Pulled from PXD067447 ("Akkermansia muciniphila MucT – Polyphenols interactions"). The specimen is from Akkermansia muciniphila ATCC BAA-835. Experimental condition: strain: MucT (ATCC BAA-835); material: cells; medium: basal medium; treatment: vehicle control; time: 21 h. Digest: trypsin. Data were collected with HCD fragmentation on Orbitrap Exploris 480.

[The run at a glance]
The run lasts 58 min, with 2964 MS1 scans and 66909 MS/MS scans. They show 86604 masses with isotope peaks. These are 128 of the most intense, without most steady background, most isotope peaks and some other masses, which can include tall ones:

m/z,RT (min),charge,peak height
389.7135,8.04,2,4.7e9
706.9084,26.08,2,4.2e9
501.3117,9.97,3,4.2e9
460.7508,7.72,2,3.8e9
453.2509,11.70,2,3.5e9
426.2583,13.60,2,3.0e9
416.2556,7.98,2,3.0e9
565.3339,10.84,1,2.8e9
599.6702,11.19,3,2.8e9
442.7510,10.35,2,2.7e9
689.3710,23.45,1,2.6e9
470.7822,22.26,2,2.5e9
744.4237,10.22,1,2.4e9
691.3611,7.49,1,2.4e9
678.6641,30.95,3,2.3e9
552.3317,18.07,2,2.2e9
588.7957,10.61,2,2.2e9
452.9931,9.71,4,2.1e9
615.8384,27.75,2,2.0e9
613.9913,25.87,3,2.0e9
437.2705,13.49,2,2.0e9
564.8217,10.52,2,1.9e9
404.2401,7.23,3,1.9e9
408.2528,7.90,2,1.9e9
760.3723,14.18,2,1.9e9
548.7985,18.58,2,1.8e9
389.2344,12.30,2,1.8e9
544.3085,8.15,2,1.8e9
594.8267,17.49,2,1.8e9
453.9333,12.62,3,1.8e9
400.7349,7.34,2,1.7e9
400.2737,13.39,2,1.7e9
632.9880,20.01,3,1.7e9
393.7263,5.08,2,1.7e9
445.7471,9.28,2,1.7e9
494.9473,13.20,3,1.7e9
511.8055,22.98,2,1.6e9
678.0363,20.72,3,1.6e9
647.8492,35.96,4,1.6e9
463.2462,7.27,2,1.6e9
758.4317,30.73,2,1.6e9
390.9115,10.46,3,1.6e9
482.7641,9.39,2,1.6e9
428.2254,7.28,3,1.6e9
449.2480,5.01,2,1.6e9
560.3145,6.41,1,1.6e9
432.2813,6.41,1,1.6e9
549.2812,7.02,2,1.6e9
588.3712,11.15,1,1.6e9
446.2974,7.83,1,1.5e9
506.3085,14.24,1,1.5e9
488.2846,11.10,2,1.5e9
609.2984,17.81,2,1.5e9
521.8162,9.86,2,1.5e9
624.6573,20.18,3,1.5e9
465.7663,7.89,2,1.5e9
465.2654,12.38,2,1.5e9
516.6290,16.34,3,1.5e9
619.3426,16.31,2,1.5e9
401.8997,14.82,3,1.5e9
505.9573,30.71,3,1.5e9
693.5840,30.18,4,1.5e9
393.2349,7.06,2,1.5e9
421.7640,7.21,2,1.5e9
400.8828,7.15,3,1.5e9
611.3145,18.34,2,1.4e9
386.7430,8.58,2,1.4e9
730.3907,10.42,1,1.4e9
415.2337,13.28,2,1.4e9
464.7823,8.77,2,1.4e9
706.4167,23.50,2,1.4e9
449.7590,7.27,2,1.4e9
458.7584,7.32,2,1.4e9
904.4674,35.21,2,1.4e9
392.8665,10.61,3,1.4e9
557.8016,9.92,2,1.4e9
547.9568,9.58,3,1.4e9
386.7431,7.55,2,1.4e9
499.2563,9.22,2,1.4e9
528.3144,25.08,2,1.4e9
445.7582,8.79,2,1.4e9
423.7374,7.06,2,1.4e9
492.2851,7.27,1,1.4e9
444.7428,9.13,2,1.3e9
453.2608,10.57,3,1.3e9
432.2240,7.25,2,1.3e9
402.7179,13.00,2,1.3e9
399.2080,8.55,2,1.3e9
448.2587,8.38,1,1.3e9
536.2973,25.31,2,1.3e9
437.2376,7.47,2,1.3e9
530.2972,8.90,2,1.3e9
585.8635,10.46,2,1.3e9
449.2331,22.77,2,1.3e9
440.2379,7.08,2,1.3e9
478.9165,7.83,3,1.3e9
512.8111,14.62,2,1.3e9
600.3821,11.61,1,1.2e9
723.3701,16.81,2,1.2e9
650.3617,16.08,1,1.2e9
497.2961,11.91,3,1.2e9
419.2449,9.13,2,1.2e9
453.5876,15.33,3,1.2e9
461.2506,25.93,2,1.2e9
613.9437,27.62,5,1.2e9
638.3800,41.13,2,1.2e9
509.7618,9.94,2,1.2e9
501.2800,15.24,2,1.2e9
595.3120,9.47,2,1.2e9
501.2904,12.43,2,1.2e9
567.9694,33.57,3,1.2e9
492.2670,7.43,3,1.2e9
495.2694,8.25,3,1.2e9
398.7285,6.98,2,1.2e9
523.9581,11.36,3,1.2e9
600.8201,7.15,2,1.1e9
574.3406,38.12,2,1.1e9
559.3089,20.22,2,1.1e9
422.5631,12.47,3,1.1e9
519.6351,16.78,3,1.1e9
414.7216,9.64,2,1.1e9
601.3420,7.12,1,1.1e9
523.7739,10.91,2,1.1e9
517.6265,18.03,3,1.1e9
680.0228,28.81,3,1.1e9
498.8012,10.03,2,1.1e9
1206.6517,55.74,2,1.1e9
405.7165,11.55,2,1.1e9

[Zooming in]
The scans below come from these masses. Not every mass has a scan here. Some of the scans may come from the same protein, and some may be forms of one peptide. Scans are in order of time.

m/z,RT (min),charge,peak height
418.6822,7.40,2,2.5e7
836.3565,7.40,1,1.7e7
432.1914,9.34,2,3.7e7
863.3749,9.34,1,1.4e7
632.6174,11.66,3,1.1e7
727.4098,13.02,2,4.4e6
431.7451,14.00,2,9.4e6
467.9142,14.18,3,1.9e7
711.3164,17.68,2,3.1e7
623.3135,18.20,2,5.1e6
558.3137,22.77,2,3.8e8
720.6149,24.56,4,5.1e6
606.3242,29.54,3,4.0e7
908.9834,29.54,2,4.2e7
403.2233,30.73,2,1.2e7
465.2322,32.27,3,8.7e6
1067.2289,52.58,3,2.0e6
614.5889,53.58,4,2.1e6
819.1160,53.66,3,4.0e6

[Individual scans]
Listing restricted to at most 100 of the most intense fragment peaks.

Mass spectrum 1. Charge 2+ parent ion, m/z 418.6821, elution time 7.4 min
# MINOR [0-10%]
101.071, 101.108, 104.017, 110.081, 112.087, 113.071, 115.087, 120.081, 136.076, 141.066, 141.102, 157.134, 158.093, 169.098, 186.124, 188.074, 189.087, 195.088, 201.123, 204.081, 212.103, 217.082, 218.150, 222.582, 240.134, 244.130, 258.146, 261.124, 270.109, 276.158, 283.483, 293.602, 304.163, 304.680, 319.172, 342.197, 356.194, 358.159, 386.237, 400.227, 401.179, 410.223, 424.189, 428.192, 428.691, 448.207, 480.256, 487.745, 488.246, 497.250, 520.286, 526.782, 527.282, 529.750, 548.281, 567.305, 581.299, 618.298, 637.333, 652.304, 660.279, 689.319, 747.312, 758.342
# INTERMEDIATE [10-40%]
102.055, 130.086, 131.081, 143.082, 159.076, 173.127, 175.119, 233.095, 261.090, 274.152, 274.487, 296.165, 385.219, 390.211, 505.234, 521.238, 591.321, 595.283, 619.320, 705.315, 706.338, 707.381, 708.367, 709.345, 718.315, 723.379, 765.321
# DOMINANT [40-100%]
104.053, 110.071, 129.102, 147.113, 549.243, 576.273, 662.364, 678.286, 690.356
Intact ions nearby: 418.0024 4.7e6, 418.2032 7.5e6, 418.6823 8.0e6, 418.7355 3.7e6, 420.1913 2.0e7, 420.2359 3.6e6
Fragment annotation:
175.12  y1+
319.17  y3+
390.21  y4+
505.23  y5+
576.27  y6+
705.32  y7+
261.09  b2+
158.09  y1-NH3+
233.10  a2+
102.06  imm E
104.05  imm M
112.09  imm R-NH3
Candidate: MEADASGR
P(correct): 0.90
Other contenders: ASEMNER (0.05)
The evidence is split between these peptides.

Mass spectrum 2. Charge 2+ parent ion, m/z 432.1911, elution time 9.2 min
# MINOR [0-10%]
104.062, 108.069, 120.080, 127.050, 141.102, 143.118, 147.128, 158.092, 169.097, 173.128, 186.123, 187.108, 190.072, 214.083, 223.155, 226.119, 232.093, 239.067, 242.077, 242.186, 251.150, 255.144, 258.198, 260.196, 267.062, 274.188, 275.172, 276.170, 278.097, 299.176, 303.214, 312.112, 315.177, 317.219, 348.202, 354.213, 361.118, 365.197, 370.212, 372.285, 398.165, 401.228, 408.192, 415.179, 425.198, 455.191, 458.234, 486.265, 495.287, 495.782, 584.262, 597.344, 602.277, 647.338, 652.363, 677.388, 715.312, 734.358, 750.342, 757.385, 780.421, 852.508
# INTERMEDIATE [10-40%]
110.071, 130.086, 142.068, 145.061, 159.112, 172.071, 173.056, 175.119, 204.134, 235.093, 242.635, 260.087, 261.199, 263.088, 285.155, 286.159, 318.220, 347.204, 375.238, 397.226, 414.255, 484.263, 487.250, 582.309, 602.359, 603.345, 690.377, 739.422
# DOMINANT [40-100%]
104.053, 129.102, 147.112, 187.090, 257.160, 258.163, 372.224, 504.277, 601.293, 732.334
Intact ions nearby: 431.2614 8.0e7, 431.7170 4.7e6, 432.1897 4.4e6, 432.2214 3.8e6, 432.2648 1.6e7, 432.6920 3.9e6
Fragment annotation:
147.11  y1+
204.13  y2+
275.17  y3+
372.22  y4+
487.25  y5+
601.29  y6+
732.33  y7+
263.09  b2+
129.10  y1-H2O+
130.09  y1-NH3+
186.12  y2-H2O+
187.11  y2-NH3+
257.16  y3-H2O+
354.21  y4-H2O+
584.26  y6-NH3+
715.31  y7-NH3+
235.09  a2+
226.12  int(PAG)
361.12  int(MND)
398.17  int(NDPA)
104.05  imm M
Candidate: MMNDPAGK
P(correct): 0.99
Looks chimeric with: DGSVETVR, 2+, precursor 431.72. Ions: b2+ 173.06, y1+ 175.12, b3+ 260.09, y2+ 274.19, y3+ 375.24, y4+ 504.28, y5+ 603.35, y6+ 690.38

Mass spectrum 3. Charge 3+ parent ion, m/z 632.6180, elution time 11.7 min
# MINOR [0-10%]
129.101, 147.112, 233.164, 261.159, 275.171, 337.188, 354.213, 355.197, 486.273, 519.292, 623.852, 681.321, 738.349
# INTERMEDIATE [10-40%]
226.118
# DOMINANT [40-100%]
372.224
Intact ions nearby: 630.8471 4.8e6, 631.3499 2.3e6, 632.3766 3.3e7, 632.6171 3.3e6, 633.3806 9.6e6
Fragment annotation:
147.11  y1+
275.17  y3+
372.22  y4+
129.10  y1-H2O+
354.21  y4-H2O+
355.20  y4-NH3+
226.12  int(PAG)
Candidate: KQAEQM[+15.9949]ERMM[+15.9949]NDPAGK
P(correct): 0.20
Other contenders: KQAEQM[+15.9949]ERM[+15.9949]MNDPAGK (0.20); KQAEQMERM[+15.9949]M[+15.9949]NDPAGK (0.20)
Localization is not certain.

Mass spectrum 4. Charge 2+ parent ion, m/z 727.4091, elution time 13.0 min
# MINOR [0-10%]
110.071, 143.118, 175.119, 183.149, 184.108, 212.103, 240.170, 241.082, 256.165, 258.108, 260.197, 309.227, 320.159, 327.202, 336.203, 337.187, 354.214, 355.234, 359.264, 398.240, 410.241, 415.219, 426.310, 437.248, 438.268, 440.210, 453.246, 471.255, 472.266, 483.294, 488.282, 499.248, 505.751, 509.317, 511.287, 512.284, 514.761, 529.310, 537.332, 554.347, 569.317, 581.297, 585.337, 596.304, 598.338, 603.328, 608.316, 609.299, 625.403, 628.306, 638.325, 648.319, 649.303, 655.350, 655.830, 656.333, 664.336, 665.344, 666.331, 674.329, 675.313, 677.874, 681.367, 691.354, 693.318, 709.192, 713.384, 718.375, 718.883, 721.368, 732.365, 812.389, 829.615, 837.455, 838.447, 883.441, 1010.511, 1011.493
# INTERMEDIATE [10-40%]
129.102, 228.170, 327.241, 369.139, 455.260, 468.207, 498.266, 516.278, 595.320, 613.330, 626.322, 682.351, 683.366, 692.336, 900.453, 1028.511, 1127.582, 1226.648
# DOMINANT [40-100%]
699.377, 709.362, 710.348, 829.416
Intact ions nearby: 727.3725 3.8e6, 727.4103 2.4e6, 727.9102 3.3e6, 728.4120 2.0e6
Fragment annotation:
175.12  y1+
603.33  y6+
732.37  y7+
829.42  y8+
415.22  y8++
900.45  y9+
1028.51  y10+
514.76  y10++
1127.58  y11+
1226.65  y12+
677.87  y13++
228.17  b2+
327.24  b3+
426.31  b4+
625.40  b6+
812.39  y8-NH3+
883.44  y9-NH3+
1010.51  y10-H2O+
1011.49  y10-NH3+
505.75  y10-H2O++
309.23  b3-H2O+
537.33  b5-NH3+
327.20  int(VVQ)
398.24  int(VVQA)
Candidate: VKVVQAPENGGLSR
P(correct): 0.99

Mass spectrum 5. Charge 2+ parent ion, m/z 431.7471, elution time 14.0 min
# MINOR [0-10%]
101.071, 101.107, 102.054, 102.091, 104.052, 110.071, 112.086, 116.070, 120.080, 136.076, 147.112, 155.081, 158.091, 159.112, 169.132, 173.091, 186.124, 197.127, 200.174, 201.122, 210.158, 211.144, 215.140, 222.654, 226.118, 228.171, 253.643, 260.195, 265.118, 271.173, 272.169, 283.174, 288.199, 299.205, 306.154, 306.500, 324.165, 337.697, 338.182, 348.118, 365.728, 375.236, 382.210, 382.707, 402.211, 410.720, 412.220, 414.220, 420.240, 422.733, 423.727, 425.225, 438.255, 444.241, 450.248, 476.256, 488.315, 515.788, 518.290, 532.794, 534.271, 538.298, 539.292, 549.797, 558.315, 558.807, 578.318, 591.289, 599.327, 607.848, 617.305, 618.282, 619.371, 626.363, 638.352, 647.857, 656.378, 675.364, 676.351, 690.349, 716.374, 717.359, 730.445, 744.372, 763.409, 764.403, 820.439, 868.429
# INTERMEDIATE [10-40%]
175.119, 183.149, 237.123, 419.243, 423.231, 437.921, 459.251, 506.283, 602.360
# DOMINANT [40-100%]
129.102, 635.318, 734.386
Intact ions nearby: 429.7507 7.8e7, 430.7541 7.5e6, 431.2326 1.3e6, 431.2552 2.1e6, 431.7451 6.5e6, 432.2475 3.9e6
Fragment annotation:
175.12  y1+
288.20  y2+
419.24  y3+
534.27  y4+
635.32  y5+
734.39  y6+
228.17  b2+
444.24  b4+
158.09  y1-NH3+
271.17  y2-NH3+
617.31  y5-H2O+
716.37  y6-H2O+
717.36  y6-NH3+
210.16  b2-H2O+
211.14  b2-NH3+
101.11  a1+
200.17  a2+
423.23  precursor-NH3++
201.12  int(VT)
104.05  imm M
112.09  imm R-NH3
Candidate: KVTDMLR
P(correct): 0.99

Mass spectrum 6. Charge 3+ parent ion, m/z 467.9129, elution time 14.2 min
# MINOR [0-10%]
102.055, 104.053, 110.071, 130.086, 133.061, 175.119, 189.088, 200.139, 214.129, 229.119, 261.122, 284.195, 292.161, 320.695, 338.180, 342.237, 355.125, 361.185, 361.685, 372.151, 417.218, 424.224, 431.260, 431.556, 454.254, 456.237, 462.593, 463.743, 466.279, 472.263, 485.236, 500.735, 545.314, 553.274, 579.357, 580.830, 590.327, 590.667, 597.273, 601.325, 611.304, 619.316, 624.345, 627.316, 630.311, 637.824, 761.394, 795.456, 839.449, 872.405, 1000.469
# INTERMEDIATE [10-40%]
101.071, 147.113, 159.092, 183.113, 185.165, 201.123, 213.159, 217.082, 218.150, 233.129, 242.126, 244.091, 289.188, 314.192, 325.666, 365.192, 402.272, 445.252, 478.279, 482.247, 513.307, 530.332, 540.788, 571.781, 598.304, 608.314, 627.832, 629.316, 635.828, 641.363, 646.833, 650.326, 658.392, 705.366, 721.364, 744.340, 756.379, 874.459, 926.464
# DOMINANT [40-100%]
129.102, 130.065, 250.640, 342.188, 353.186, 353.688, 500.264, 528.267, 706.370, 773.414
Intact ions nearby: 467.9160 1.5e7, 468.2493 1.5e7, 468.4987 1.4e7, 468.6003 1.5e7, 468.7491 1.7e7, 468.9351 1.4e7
Fragment annotation:
147.11  y1+
218.15  y2+
289.19  y3+
402.27  y4+
530.33  y5+
658.39  y6+
773.41  y7+
874.46  y8+
214.13  b2+
342.19  b3+
528.27  b4+
629.32  b5+
744.34  b6+
872.41  b7+
1000.47  b8+
500.74  b8++
129.10  y1-H2O+
130.09  y1-NH3+
200.14  y2-H2O+
201.12  y2-NH3+
513.31  y5-NH3+
641.36  y6-NH3+
756.38  y7-NH3+
611.30  b5-H2O+
619.32  b11-H2O++
314.19  a3+
601.33  a5+
372.15  int(DQQ)
485.24  int(DQQL)
101.07  imm Q
159.09  imm W
Candidate: RGQWTDQQLAAK
P(correct): 0.99
Looks chimeric with: VIAPGSAYR, 2+, precursor 467.26. Ions: y1+ 175.12, b2+ 213.16, b3+ 284.20, y2+ 338.18, y5+ 553.27, y6+ 650.33, y7+ 721.36

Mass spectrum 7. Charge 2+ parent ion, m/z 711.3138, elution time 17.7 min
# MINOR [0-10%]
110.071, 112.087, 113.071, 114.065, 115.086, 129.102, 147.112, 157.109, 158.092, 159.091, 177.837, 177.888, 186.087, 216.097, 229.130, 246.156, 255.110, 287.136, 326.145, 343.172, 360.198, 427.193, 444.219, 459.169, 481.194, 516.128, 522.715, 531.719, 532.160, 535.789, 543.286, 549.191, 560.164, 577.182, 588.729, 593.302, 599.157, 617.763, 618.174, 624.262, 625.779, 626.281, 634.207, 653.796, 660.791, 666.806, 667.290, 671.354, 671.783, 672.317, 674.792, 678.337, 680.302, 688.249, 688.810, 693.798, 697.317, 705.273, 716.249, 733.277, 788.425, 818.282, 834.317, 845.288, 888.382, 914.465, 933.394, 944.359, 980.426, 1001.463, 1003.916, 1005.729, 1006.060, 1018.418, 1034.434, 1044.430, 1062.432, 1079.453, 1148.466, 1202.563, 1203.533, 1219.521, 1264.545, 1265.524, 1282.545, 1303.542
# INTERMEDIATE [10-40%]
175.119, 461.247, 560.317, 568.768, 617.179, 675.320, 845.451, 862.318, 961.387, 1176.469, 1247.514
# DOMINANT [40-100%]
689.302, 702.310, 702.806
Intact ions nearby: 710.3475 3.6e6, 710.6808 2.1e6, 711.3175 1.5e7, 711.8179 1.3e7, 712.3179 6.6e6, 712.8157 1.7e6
Fragment annotation:
175.12  y1+
246.16  y2+
360.20  y3+
705.27  b6+
933.39  b8+
1062.43  b9+
531.72  b9++
1176.47  b10+
588.73  b10++
1247.51  b11+
624.26  b11++
157.11  y1-H2O+
158.09  y1-NH3+
229.13  y2-NH3+
343.17  y3-NH3+
1044.43  b9-H2O+
522.72  b9-H2O++
1034.43  a9+
702.31  precursor-H2O++
702.81  precursor-NH3++
110.07  imm H
112.09  imm R-NH3
Candidate: MLHYGCMPENAR
P(correct): 0.75

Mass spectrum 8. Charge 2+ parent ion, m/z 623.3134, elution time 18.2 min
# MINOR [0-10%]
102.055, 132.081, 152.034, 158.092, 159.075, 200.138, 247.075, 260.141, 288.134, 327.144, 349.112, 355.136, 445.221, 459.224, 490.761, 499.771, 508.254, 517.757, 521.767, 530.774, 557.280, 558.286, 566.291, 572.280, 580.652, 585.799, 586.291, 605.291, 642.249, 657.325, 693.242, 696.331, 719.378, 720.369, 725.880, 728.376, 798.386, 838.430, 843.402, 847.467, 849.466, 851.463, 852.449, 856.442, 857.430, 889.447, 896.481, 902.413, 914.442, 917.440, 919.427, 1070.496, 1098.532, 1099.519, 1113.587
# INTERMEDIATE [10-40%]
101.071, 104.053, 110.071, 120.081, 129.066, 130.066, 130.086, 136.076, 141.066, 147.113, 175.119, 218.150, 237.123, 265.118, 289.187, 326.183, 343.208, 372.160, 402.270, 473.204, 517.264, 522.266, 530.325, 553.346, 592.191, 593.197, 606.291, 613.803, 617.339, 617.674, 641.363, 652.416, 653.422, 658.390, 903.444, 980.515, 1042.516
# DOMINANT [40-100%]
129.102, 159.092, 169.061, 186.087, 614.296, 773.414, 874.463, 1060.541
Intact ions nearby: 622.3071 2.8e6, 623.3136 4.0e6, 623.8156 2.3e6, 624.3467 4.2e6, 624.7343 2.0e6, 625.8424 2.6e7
Compared with scan 6, this peptide measures about 156.10 Da lighter. The peaks in common include scan 6's y1+, y2+, y3+, y4+, y5+, y6+, y7+ and y8+. Shifted by that mass: that scan's b3+ to 186.09 (b2+ here).
Fragment annotation:
147.11  y1+
218.15  y2+
289.19  y3+
402.27  y4+
530.33  y5+
658.39  y6+
773.41  y7+
874.46  y8+
1060.54  y9+
530.77  y9++
186.09  b2+
1099.52  b10+
129.10  y1-H2O+
130.09  y1-NH3+
200.14  y2-H2O+
641.36  y6-NH3+
857.43  y8-NH3+
521.77  y9-H2O++
522.27  y9-NH3++
585.80  y10-H2O++
586.29  y10-NH3++
169.06  b2-NH3+
355.14  b3-NH3+
158.09  a2+
260.14  int(WT-CO)
288.13  int(WT)
101.07  imm Q
159.09  imm W
Candidate: GQWTDQQLAAK
P(correct): 0.99

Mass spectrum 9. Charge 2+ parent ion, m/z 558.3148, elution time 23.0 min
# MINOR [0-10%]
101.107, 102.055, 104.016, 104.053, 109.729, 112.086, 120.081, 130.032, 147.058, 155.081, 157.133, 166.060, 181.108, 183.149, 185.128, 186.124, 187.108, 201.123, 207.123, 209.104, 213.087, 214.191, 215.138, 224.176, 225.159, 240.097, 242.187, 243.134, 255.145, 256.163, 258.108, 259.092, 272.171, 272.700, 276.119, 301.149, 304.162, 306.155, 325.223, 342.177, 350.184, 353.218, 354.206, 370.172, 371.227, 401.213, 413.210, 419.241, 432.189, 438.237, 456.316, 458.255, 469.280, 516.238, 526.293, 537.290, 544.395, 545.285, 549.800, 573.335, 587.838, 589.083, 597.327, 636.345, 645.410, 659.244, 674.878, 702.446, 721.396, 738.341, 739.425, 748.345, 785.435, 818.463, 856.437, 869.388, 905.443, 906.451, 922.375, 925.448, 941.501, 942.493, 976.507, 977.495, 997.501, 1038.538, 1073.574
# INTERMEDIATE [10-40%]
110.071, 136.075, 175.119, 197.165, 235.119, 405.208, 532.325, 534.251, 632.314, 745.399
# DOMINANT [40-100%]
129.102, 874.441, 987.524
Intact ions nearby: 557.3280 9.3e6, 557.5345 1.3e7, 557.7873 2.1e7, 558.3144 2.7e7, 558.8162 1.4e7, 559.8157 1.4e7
Fragment annotation:
175.12  y1+
272.17  y2+
458.26  y3+
545.29  y4+
632.31  y5+
745.40  y6+
874.44  y7+
987.52  y8+
242.19  b2+
371.23  b3+
941.50  b8+
255.15  y2-NH3+
856.44  y7-H2O+
224.18  b2-H2O+
225.16  b2-NH3+
353.22  b3-H2O+
354.21  b3-NH3+
101.11  a1+
214.19  a2+
549.80  precursor-NH3++
102.06  imm E
112.09  imm R-NH3
Candidate: KIEISSWPR
P(correct): 0.99

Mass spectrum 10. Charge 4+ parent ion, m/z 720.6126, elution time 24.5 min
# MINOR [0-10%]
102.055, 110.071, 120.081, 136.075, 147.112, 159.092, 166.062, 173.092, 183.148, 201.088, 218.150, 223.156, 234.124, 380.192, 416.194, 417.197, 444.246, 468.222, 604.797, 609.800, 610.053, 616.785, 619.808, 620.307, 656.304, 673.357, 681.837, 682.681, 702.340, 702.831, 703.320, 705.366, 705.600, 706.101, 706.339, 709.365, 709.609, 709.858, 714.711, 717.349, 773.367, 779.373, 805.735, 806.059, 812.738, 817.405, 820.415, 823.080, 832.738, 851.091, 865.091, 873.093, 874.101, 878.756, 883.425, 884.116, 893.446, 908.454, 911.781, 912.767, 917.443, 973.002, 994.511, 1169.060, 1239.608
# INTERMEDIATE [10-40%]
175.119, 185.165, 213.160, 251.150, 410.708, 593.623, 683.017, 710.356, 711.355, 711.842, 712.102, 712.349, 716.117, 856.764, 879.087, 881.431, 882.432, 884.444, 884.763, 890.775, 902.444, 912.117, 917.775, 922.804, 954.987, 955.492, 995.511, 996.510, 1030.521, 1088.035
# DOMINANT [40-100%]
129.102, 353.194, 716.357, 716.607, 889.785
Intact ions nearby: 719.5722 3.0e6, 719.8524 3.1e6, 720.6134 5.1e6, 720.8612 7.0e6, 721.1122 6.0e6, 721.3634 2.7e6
Fragment annotation:
175.12  y1+
353.19  y6++
820.42  y7+
410.71  y7++
468.22  y8++
616.79  y11++
593.62  y15+++
812.74  y20+++
851.09  y21+++
884.76  y22+++
917.78  y23+++
444.25  b4+
973.00  b16++
1030.52  b17++
1088.04  b18++
902.44  b23+++
917.44  y8-H2O+
881.43  y15-NH3++
955.49  b8-NH3+
716.12  precursor-H2O++++
716.36  precursor-NH3++++
102.06  imm E
136.08  imm Y
716.61  precursor-NH3++++ isotope
Candidate: KVTDMLRQENLYRPAEDDACLSRR
P(correct): 0.90

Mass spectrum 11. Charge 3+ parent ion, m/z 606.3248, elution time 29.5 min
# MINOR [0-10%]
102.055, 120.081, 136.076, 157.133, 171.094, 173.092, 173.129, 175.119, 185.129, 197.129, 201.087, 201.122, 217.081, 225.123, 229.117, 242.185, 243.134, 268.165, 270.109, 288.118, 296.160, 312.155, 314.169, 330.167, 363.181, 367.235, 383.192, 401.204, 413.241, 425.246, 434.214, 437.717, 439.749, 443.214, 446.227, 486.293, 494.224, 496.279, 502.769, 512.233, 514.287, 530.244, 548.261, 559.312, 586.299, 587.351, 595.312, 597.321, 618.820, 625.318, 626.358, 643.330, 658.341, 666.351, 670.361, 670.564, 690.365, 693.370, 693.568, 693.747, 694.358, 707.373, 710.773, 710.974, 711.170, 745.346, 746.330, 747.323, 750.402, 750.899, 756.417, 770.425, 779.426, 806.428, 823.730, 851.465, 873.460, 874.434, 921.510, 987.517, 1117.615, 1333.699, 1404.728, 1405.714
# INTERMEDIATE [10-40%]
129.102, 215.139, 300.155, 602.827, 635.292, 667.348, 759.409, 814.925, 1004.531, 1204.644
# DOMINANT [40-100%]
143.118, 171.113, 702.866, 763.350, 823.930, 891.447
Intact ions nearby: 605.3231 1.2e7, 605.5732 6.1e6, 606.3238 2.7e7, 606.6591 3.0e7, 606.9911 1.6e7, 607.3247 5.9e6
Fragment annotation:
175.12  y1+
363.18  y3+
434.21  y4+
548.26  y5+
635.29  y6+
763.35  y7+
891.45  y8+
446.23  y8++
1004.53  y9+
502.77  y9++
1117.62  y10+
559.31  y10++
1204.64  y11+
602.83  y11++
1333.70  y12+
667.35  y12++
1404.73  y13+
702.87  y13++
759.41  y14++
823.93  y15++
873.46  y16++
171.11  b2+
300.16  b3+
413.24  b4+
745.35  y7-H2O+
746.33  y7-NH3+
437.72  y8-NH3++
658.34  y12-H2O++
694.36  y13-NH3++
750.40  y14-H2O++
750.90  y14-NH3++
814.93  y15-H2O++
595.31  b6-H2O+
143.12  a2+
157.13  int(LA-CO)
173.09  int(AE-CO)
173.13  int(SI-CO)
185.13  int(LA)
201.09  int(AE)
201.12  int(SI)
215.14  int(EL-CO)
217.08  int(ES)
225.12  int(EL-H2O)
229.12  int(VE)
242.19  int(LK)
243.13  int(EL)
270.11  int(AES-H2O)
288.12  int(AES)
296.16  int(ELA-H2O)
312.16  int(ESI-H2O)
314.17  int(ELA)
330.17  int(ESI)
401.20  int(LAES)
443.21  int(ELAE)
102.06  imm E
Candidate: AVELAESILKQSNAGMR
P(correct): 0.99

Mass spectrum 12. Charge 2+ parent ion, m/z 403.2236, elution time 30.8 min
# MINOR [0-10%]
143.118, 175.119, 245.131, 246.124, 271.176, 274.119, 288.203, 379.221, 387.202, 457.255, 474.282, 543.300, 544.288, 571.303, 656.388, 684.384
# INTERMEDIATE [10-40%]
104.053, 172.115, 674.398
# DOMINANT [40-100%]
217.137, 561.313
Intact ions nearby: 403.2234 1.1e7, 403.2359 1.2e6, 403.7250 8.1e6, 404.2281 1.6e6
Fragment annotation:
175.12  y1+
561.31  y5+
674.40  y6+
245.13  b2+
544.29  y5-NH3+
217.14  a2+
104.05  imm M
Candidate: MLVMGVR
P(correct): 0.55

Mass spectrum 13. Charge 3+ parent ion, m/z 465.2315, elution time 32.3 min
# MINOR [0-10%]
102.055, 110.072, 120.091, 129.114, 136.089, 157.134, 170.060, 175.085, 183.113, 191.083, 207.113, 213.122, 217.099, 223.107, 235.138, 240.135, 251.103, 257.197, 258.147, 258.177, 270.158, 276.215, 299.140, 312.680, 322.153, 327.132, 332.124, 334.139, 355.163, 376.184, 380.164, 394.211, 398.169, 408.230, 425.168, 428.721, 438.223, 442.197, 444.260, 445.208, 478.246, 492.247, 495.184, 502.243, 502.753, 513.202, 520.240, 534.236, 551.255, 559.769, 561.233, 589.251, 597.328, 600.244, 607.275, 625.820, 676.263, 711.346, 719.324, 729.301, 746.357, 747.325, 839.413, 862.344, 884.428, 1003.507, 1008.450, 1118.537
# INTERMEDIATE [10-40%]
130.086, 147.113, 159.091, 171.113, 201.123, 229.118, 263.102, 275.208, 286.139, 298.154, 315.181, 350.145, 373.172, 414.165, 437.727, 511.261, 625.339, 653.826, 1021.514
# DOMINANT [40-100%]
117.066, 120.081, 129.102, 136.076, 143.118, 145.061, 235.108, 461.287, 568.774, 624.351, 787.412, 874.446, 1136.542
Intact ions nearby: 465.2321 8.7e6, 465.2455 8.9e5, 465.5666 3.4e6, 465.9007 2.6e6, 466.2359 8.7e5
Fragment annotation:
147.11  y1+
275.21  y2+
461.29  y3+
624.35  y4+
312.68  y4++
787.41  y5+
394.21  y5++
874.45  y6+
437.73  y6++
1021.51  y7+
511.26  y7++
1136.54  y8+
568.77  y8++
653.83  y10++
145.06  b2+
258.15  b3+
373.17  b4+
520.24  b5+
607.28  b6+
129.10  y1-H2O+
130.09  y1-NH3+
257.20  y2-H2O+
444.26  y3-NH3+
428.72  y6-H2O++
1003.51  y7-H2O+
502.75  y7-NH3++
1118.54  y8-H2O+
559.77  y8-H2O++
240.14  b3-H2O+
355.16  b4-H2O+
117.07  a2+
492.25  a5+
143.12  int(GL-CO)
171.11  int(GL)
201.12  int(LD-CO)
207.11  int(FS-CO)
217.10  int(FS-H2O)
223.11  int(SY-CO)
229.12  int(LD)
235.11  int(FS)
251.10  int(SY)
263.10  int(DF)
286.14  int(GLD)
299.14  int(YY-CO)
315.18  int(WK)
327.13  int(YY)
376.18  int(LDF)
398.17  int(FSY)
414.17  int(SYY)
478.25  int(YWK)
513.20  int(DFSY)
561.23  int(FSYY)
600.24  int(SYYW)
120.08  imm F
136.08  imm Y
159.09  imm W
Candidate: SGLDFSYYWKK
P(correct): 0.99

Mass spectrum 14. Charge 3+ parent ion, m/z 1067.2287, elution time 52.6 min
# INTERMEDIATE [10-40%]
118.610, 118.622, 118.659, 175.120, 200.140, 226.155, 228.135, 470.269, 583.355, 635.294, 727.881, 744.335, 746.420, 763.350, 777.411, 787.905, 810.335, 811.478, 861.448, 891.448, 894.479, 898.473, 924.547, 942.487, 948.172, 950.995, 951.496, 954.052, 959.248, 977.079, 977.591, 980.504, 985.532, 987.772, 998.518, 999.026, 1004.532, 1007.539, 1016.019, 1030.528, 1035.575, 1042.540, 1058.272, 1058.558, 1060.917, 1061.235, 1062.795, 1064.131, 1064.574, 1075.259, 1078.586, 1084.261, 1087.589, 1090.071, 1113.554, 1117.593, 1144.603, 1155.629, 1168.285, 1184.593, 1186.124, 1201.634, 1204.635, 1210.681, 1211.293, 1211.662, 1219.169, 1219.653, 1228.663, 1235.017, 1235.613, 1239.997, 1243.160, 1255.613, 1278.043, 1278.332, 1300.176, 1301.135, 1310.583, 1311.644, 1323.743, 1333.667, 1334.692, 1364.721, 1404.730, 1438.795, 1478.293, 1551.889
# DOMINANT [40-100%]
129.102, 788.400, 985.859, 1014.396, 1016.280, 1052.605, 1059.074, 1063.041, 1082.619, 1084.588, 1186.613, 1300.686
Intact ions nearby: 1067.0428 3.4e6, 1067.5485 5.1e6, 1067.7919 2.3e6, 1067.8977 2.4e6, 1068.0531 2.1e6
Relative to scan 11, the neutral mass is about 1382.71 Da heavier. The peaks in common include scan 11's y1+, y6+, y7+, y8+, y9+, y10+, y11+ and y13+.
Fragment annotation:
175.12  y1+
635.29  y6+
763.35  y7+
891.45  y8+
1004.53  y9+
1117.59  y10+
1204.64  y11+
1333.67  y12+
1404.73  y13+
1228.66  y23++
744.34  b6+
1113.55  b9+
1184.59  b10+
1255.61  b11+
727.88  b13++
777.41  b14++
898.47  b16++
998.52  b18++
1219.17  b22++
1186.61  y11-H2O+
1155.63  y22-H2O++
1219.65  y23-H2O++
1090.07  b20-NH3++
1061.24  precursor-H2O+++
999.03  b18++ isotope
Candidate: RGQWTDQQLAAKAVELAESILKQSNAGMR
P(correct): 0.99
Looks chimeric with: NIKNLLDLQPEEAIAAILR, 2+, precursor 1067.62. Ions: b2+ 228.14, b4+ 470.27, b5+ 583.36, b8+ 924.55, b9+ 1052.61, y10+ 1082.62, y11+ 1210.68, y13+ 1438.80

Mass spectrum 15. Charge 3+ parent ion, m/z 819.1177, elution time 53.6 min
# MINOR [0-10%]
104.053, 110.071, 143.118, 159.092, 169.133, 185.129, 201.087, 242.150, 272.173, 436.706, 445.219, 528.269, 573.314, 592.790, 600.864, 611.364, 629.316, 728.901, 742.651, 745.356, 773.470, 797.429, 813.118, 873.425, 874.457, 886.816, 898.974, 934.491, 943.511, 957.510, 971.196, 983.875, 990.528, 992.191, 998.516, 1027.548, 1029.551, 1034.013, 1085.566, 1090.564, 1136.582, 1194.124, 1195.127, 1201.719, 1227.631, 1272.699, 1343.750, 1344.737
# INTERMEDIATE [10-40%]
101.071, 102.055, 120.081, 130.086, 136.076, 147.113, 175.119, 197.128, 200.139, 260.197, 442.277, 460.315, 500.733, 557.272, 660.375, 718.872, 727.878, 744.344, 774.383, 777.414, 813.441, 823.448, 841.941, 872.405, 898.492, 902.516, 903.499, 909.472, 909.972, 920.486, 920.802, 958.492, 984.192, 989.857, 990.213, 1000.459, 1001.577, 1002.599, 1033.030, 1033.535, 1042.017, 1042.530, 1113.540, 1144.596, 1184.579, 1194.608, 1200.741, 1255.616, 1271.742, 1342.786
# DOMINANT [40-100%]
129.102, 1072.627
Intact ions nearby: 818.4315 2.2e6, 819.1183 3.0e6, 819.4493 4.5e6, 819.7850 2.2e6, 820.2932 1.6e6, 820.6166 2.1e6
Relative to scan 14, the neutral mass is about 744.33 Da lighter. The peaks in common include scan 14's b6+, b9+, b10+, b11+, b13++, b14++, b16++ and b18++. Shifted by that mass: that scan's y8+ to 147.11 (y1+ here), y9+ to 260.20 (y2+ here).
Fragment annotation:
147.11  y1+
260.20  y2+
460.32  y4+
773.47  y7+
902.52  y8+
1001.58  y9+
1072.63  y10+
1200.74  y11+
600.86  y11++
1271.74  y12+
1342.79  y13+
528.27  b4+
629.32  b5+
744.34  b6+
872.41  b7+
436.71  b7++
1000.46  b8+
500.73  b8++
1113.54  b9+
557.27  b9++
1184.58  b10+
592.79  b10++
1255.62  b11+
727.88  b13++
777.41  b14++
841.94  b15++
898.49  b16++
998.52  b18++
1042.02  b19++
129.10  y1-H2O+
130.09  y1-NH3+
718.87  b13-H2O++
1033.03  b19-H2O++
1033.54  b19-NH3++
1227.63  a11+
813.12  precursor-H2O+++
813.44  precursor-NH3+++
185.13  int(LA)
200.14  int(AK)
201.09  int(AE)
242.15  int(QL)
101.07  imm Q
102.06  imm E
159.09  imm W
Candidate: RGQWTDQQLAAKAVELAESILK
P(correct): 0.99

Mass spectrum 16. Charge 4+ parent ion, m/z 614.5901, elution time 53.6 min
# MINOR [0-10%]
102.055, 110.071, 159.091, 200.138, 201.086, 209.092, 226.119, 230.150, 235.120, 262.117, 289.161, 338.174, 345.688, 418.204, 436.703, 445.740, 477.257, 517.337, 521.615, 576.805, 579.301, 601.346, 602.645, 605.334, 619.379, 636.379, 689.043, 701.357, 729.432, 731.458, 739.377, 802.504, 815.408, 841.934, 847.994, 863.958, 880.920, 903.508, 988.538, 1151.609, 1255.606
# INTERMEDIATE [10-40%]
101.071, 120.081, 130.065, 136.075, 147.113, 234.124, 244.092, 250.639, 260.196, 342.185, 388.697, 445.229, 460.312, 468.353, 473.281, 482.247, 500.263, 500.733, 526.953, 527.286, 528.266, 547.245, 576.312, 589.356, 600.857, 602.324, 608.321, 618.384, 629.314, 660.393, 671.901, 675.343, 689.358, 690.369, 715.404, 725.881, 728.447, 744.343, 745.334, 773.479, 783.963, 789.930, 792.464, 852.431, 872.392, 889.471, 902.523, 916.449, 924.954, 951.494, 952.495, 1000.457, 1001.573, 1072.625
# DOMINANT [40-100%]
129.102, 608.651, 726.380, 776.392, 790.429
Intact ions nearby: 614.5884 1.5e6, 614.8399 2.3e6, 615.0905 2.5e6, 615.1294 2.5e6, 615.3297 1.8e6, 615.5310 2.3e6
The same neutral mass as scan 15, at another charge and at about the same time. The peaks in common include scan 15's y1+, y2+, y4+, y7+, y8+, y9+, y10+ and y11++.
Fragment annotation:
147.11  y1+
260.20  y2+
460.31  y4+
589.36  y5+
660.39  y6+
773.48  y7+
902.52  y8+
1001.57  y9+
1072.63  y10+
600.86  y11++
636.38  y12++
671.90  y13++
728.45  y14++
792.46  y15++
342.19  b3+
528.27  b4+
629.31  b5+
744.34  b6+
872.39  b7+
436.70  b7++
1000.46  b8+
500.73  b8++
1255.61  b11+
841.93  b15++
129.10  y1-H2O+
783.96  y15-NH3++
847.99  y16-NH3++
889.47  b16-H2O++
101.07  imm Q
102.06  imm E
159.09  imm W
Candidate: RGQWTDQQLAAKAVELAESILK
P(correct): 0.99
Looks chimeric with: NFKAEVYVLTKEEGGR, 3+, precursor 613.99. Ions: b2+ 262.12, y3+ 289.16, y4+ 418.20, y5+ 547.25, y6+ 675.34, b6+ 689.36, y7+ 776.39, b8+ 951.49, y9+ 988.54, y10+ 1151.61

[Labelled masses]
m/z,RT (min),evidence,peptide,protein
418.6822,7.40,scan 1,MEADASGR,Chloramphenicol acetyltransferase (B2UMW6)
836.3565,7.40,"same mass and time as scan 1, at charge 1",MEADASGR,Chloramphenicol acetyltransferase (B2UMW6)
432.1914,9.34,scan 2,MMNDPAGK,L-glutamate gamma-semialdehyde dehydrogenase (B2UPA5)
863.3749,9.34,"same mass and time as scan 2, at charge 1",MMNDPAGK,L-glutamate gamma-semialdehyde dehydrogenase (B2UPA5)
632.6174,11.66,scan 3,KQAEQM[+15.9949]ERMM[+15.9949]NDPAGK (only a guess),"a variant or close relative of L-glutamate gamma-semialdehyde dehydrogenase (B2UPA5), if the peptide is right"
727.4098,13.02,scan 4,VKVVQAPENGGLSR,Glycosyl transferase family 2 (B2UQ55)
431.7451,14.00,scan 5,KVTDMLR,Glycosyl transferase family 2 (B2UQ55)
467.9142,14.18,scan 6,RGQWTDQQLAAK,L-glutamate gamma-semialdehyde dehydrogenase (B2UPA5)
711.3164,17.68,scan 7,MLHYGCMPENAR (uncertain),"a variant or close relative of L-glutamate gamma-semialdehyde dehydrogenase (B2UPA5), if the peptide is right"
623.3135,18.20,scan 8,GQWTDQQLAAK,L-glutamate gamma-semialdehyde dehydrogenase (B2UPA5)
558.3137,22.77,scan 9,KIEISSWPR,Chloramphenicol acetyltransferase (B2UMW6)
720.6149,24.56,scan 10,KVTDMLRQENLYRPAEDDACLSRR,Glycosyl transferase family 2 (B2UQ55)
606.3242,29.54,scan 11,AVELAESILKQSNAGMR,L-glutamate gamma-semialdehyde dehydrogenase (B2UPA5)
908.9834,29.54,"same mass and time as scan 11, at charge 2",AVELAESILKQSNAGMR,L-glutamate gamma-semialdehyde dehydrogenase (B2UPA5)
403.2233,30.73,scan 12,MLVMGVR (uncertain),"Glycosyl transferase family 2 (B2UQ55), if the peptide is right"
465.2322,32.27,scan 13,SGLDFSYYWKK,Glycosyl transferase family 2 (B2UQ55)
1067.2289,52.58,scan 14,RGQWTDQQLAAKAVELAESILKQSNAGMR,L-glutamate gamma-semialdehyde dehydrogenase (B2UPA5)
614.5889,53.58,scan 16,RGQWTDQQLAAKAVELAESILK,L-glutamate gamma-semialdehyde dehydrogenase (B2UPA5)
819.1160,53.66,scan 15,RGQWTDQQLAAKAVELAESILK,L-glutamate gamma-semialdehyde dehydrogenase (B2UPA5)

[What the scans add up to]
- Scans 1 and 9: 2 peptides of Chloramphenicol acetyltransferase (Amuc_0333, B2UMW6). These scans cover residues 4-12 and 169-176 of its 211 residues.
- Scans 2, 6, 8, 11, 14, 15 and 16: 6 peptides of L-glutamate gamma-semialdehyde dehydrogenase (Amuc_2066, B2UPA5). These scans cover residues 15-43 and 56-63 of its 1193 residues. Scans 3 and 7 may belong here too.
- Scans 4, 5, 10 and 13: 4 peptides of Glycosyl transferase family 2 (Amuc_0754, B2UQ55). These scans cover residues 62-75, 284-307 and 320-330 of its 341 residues. Scan 12 may belong here too.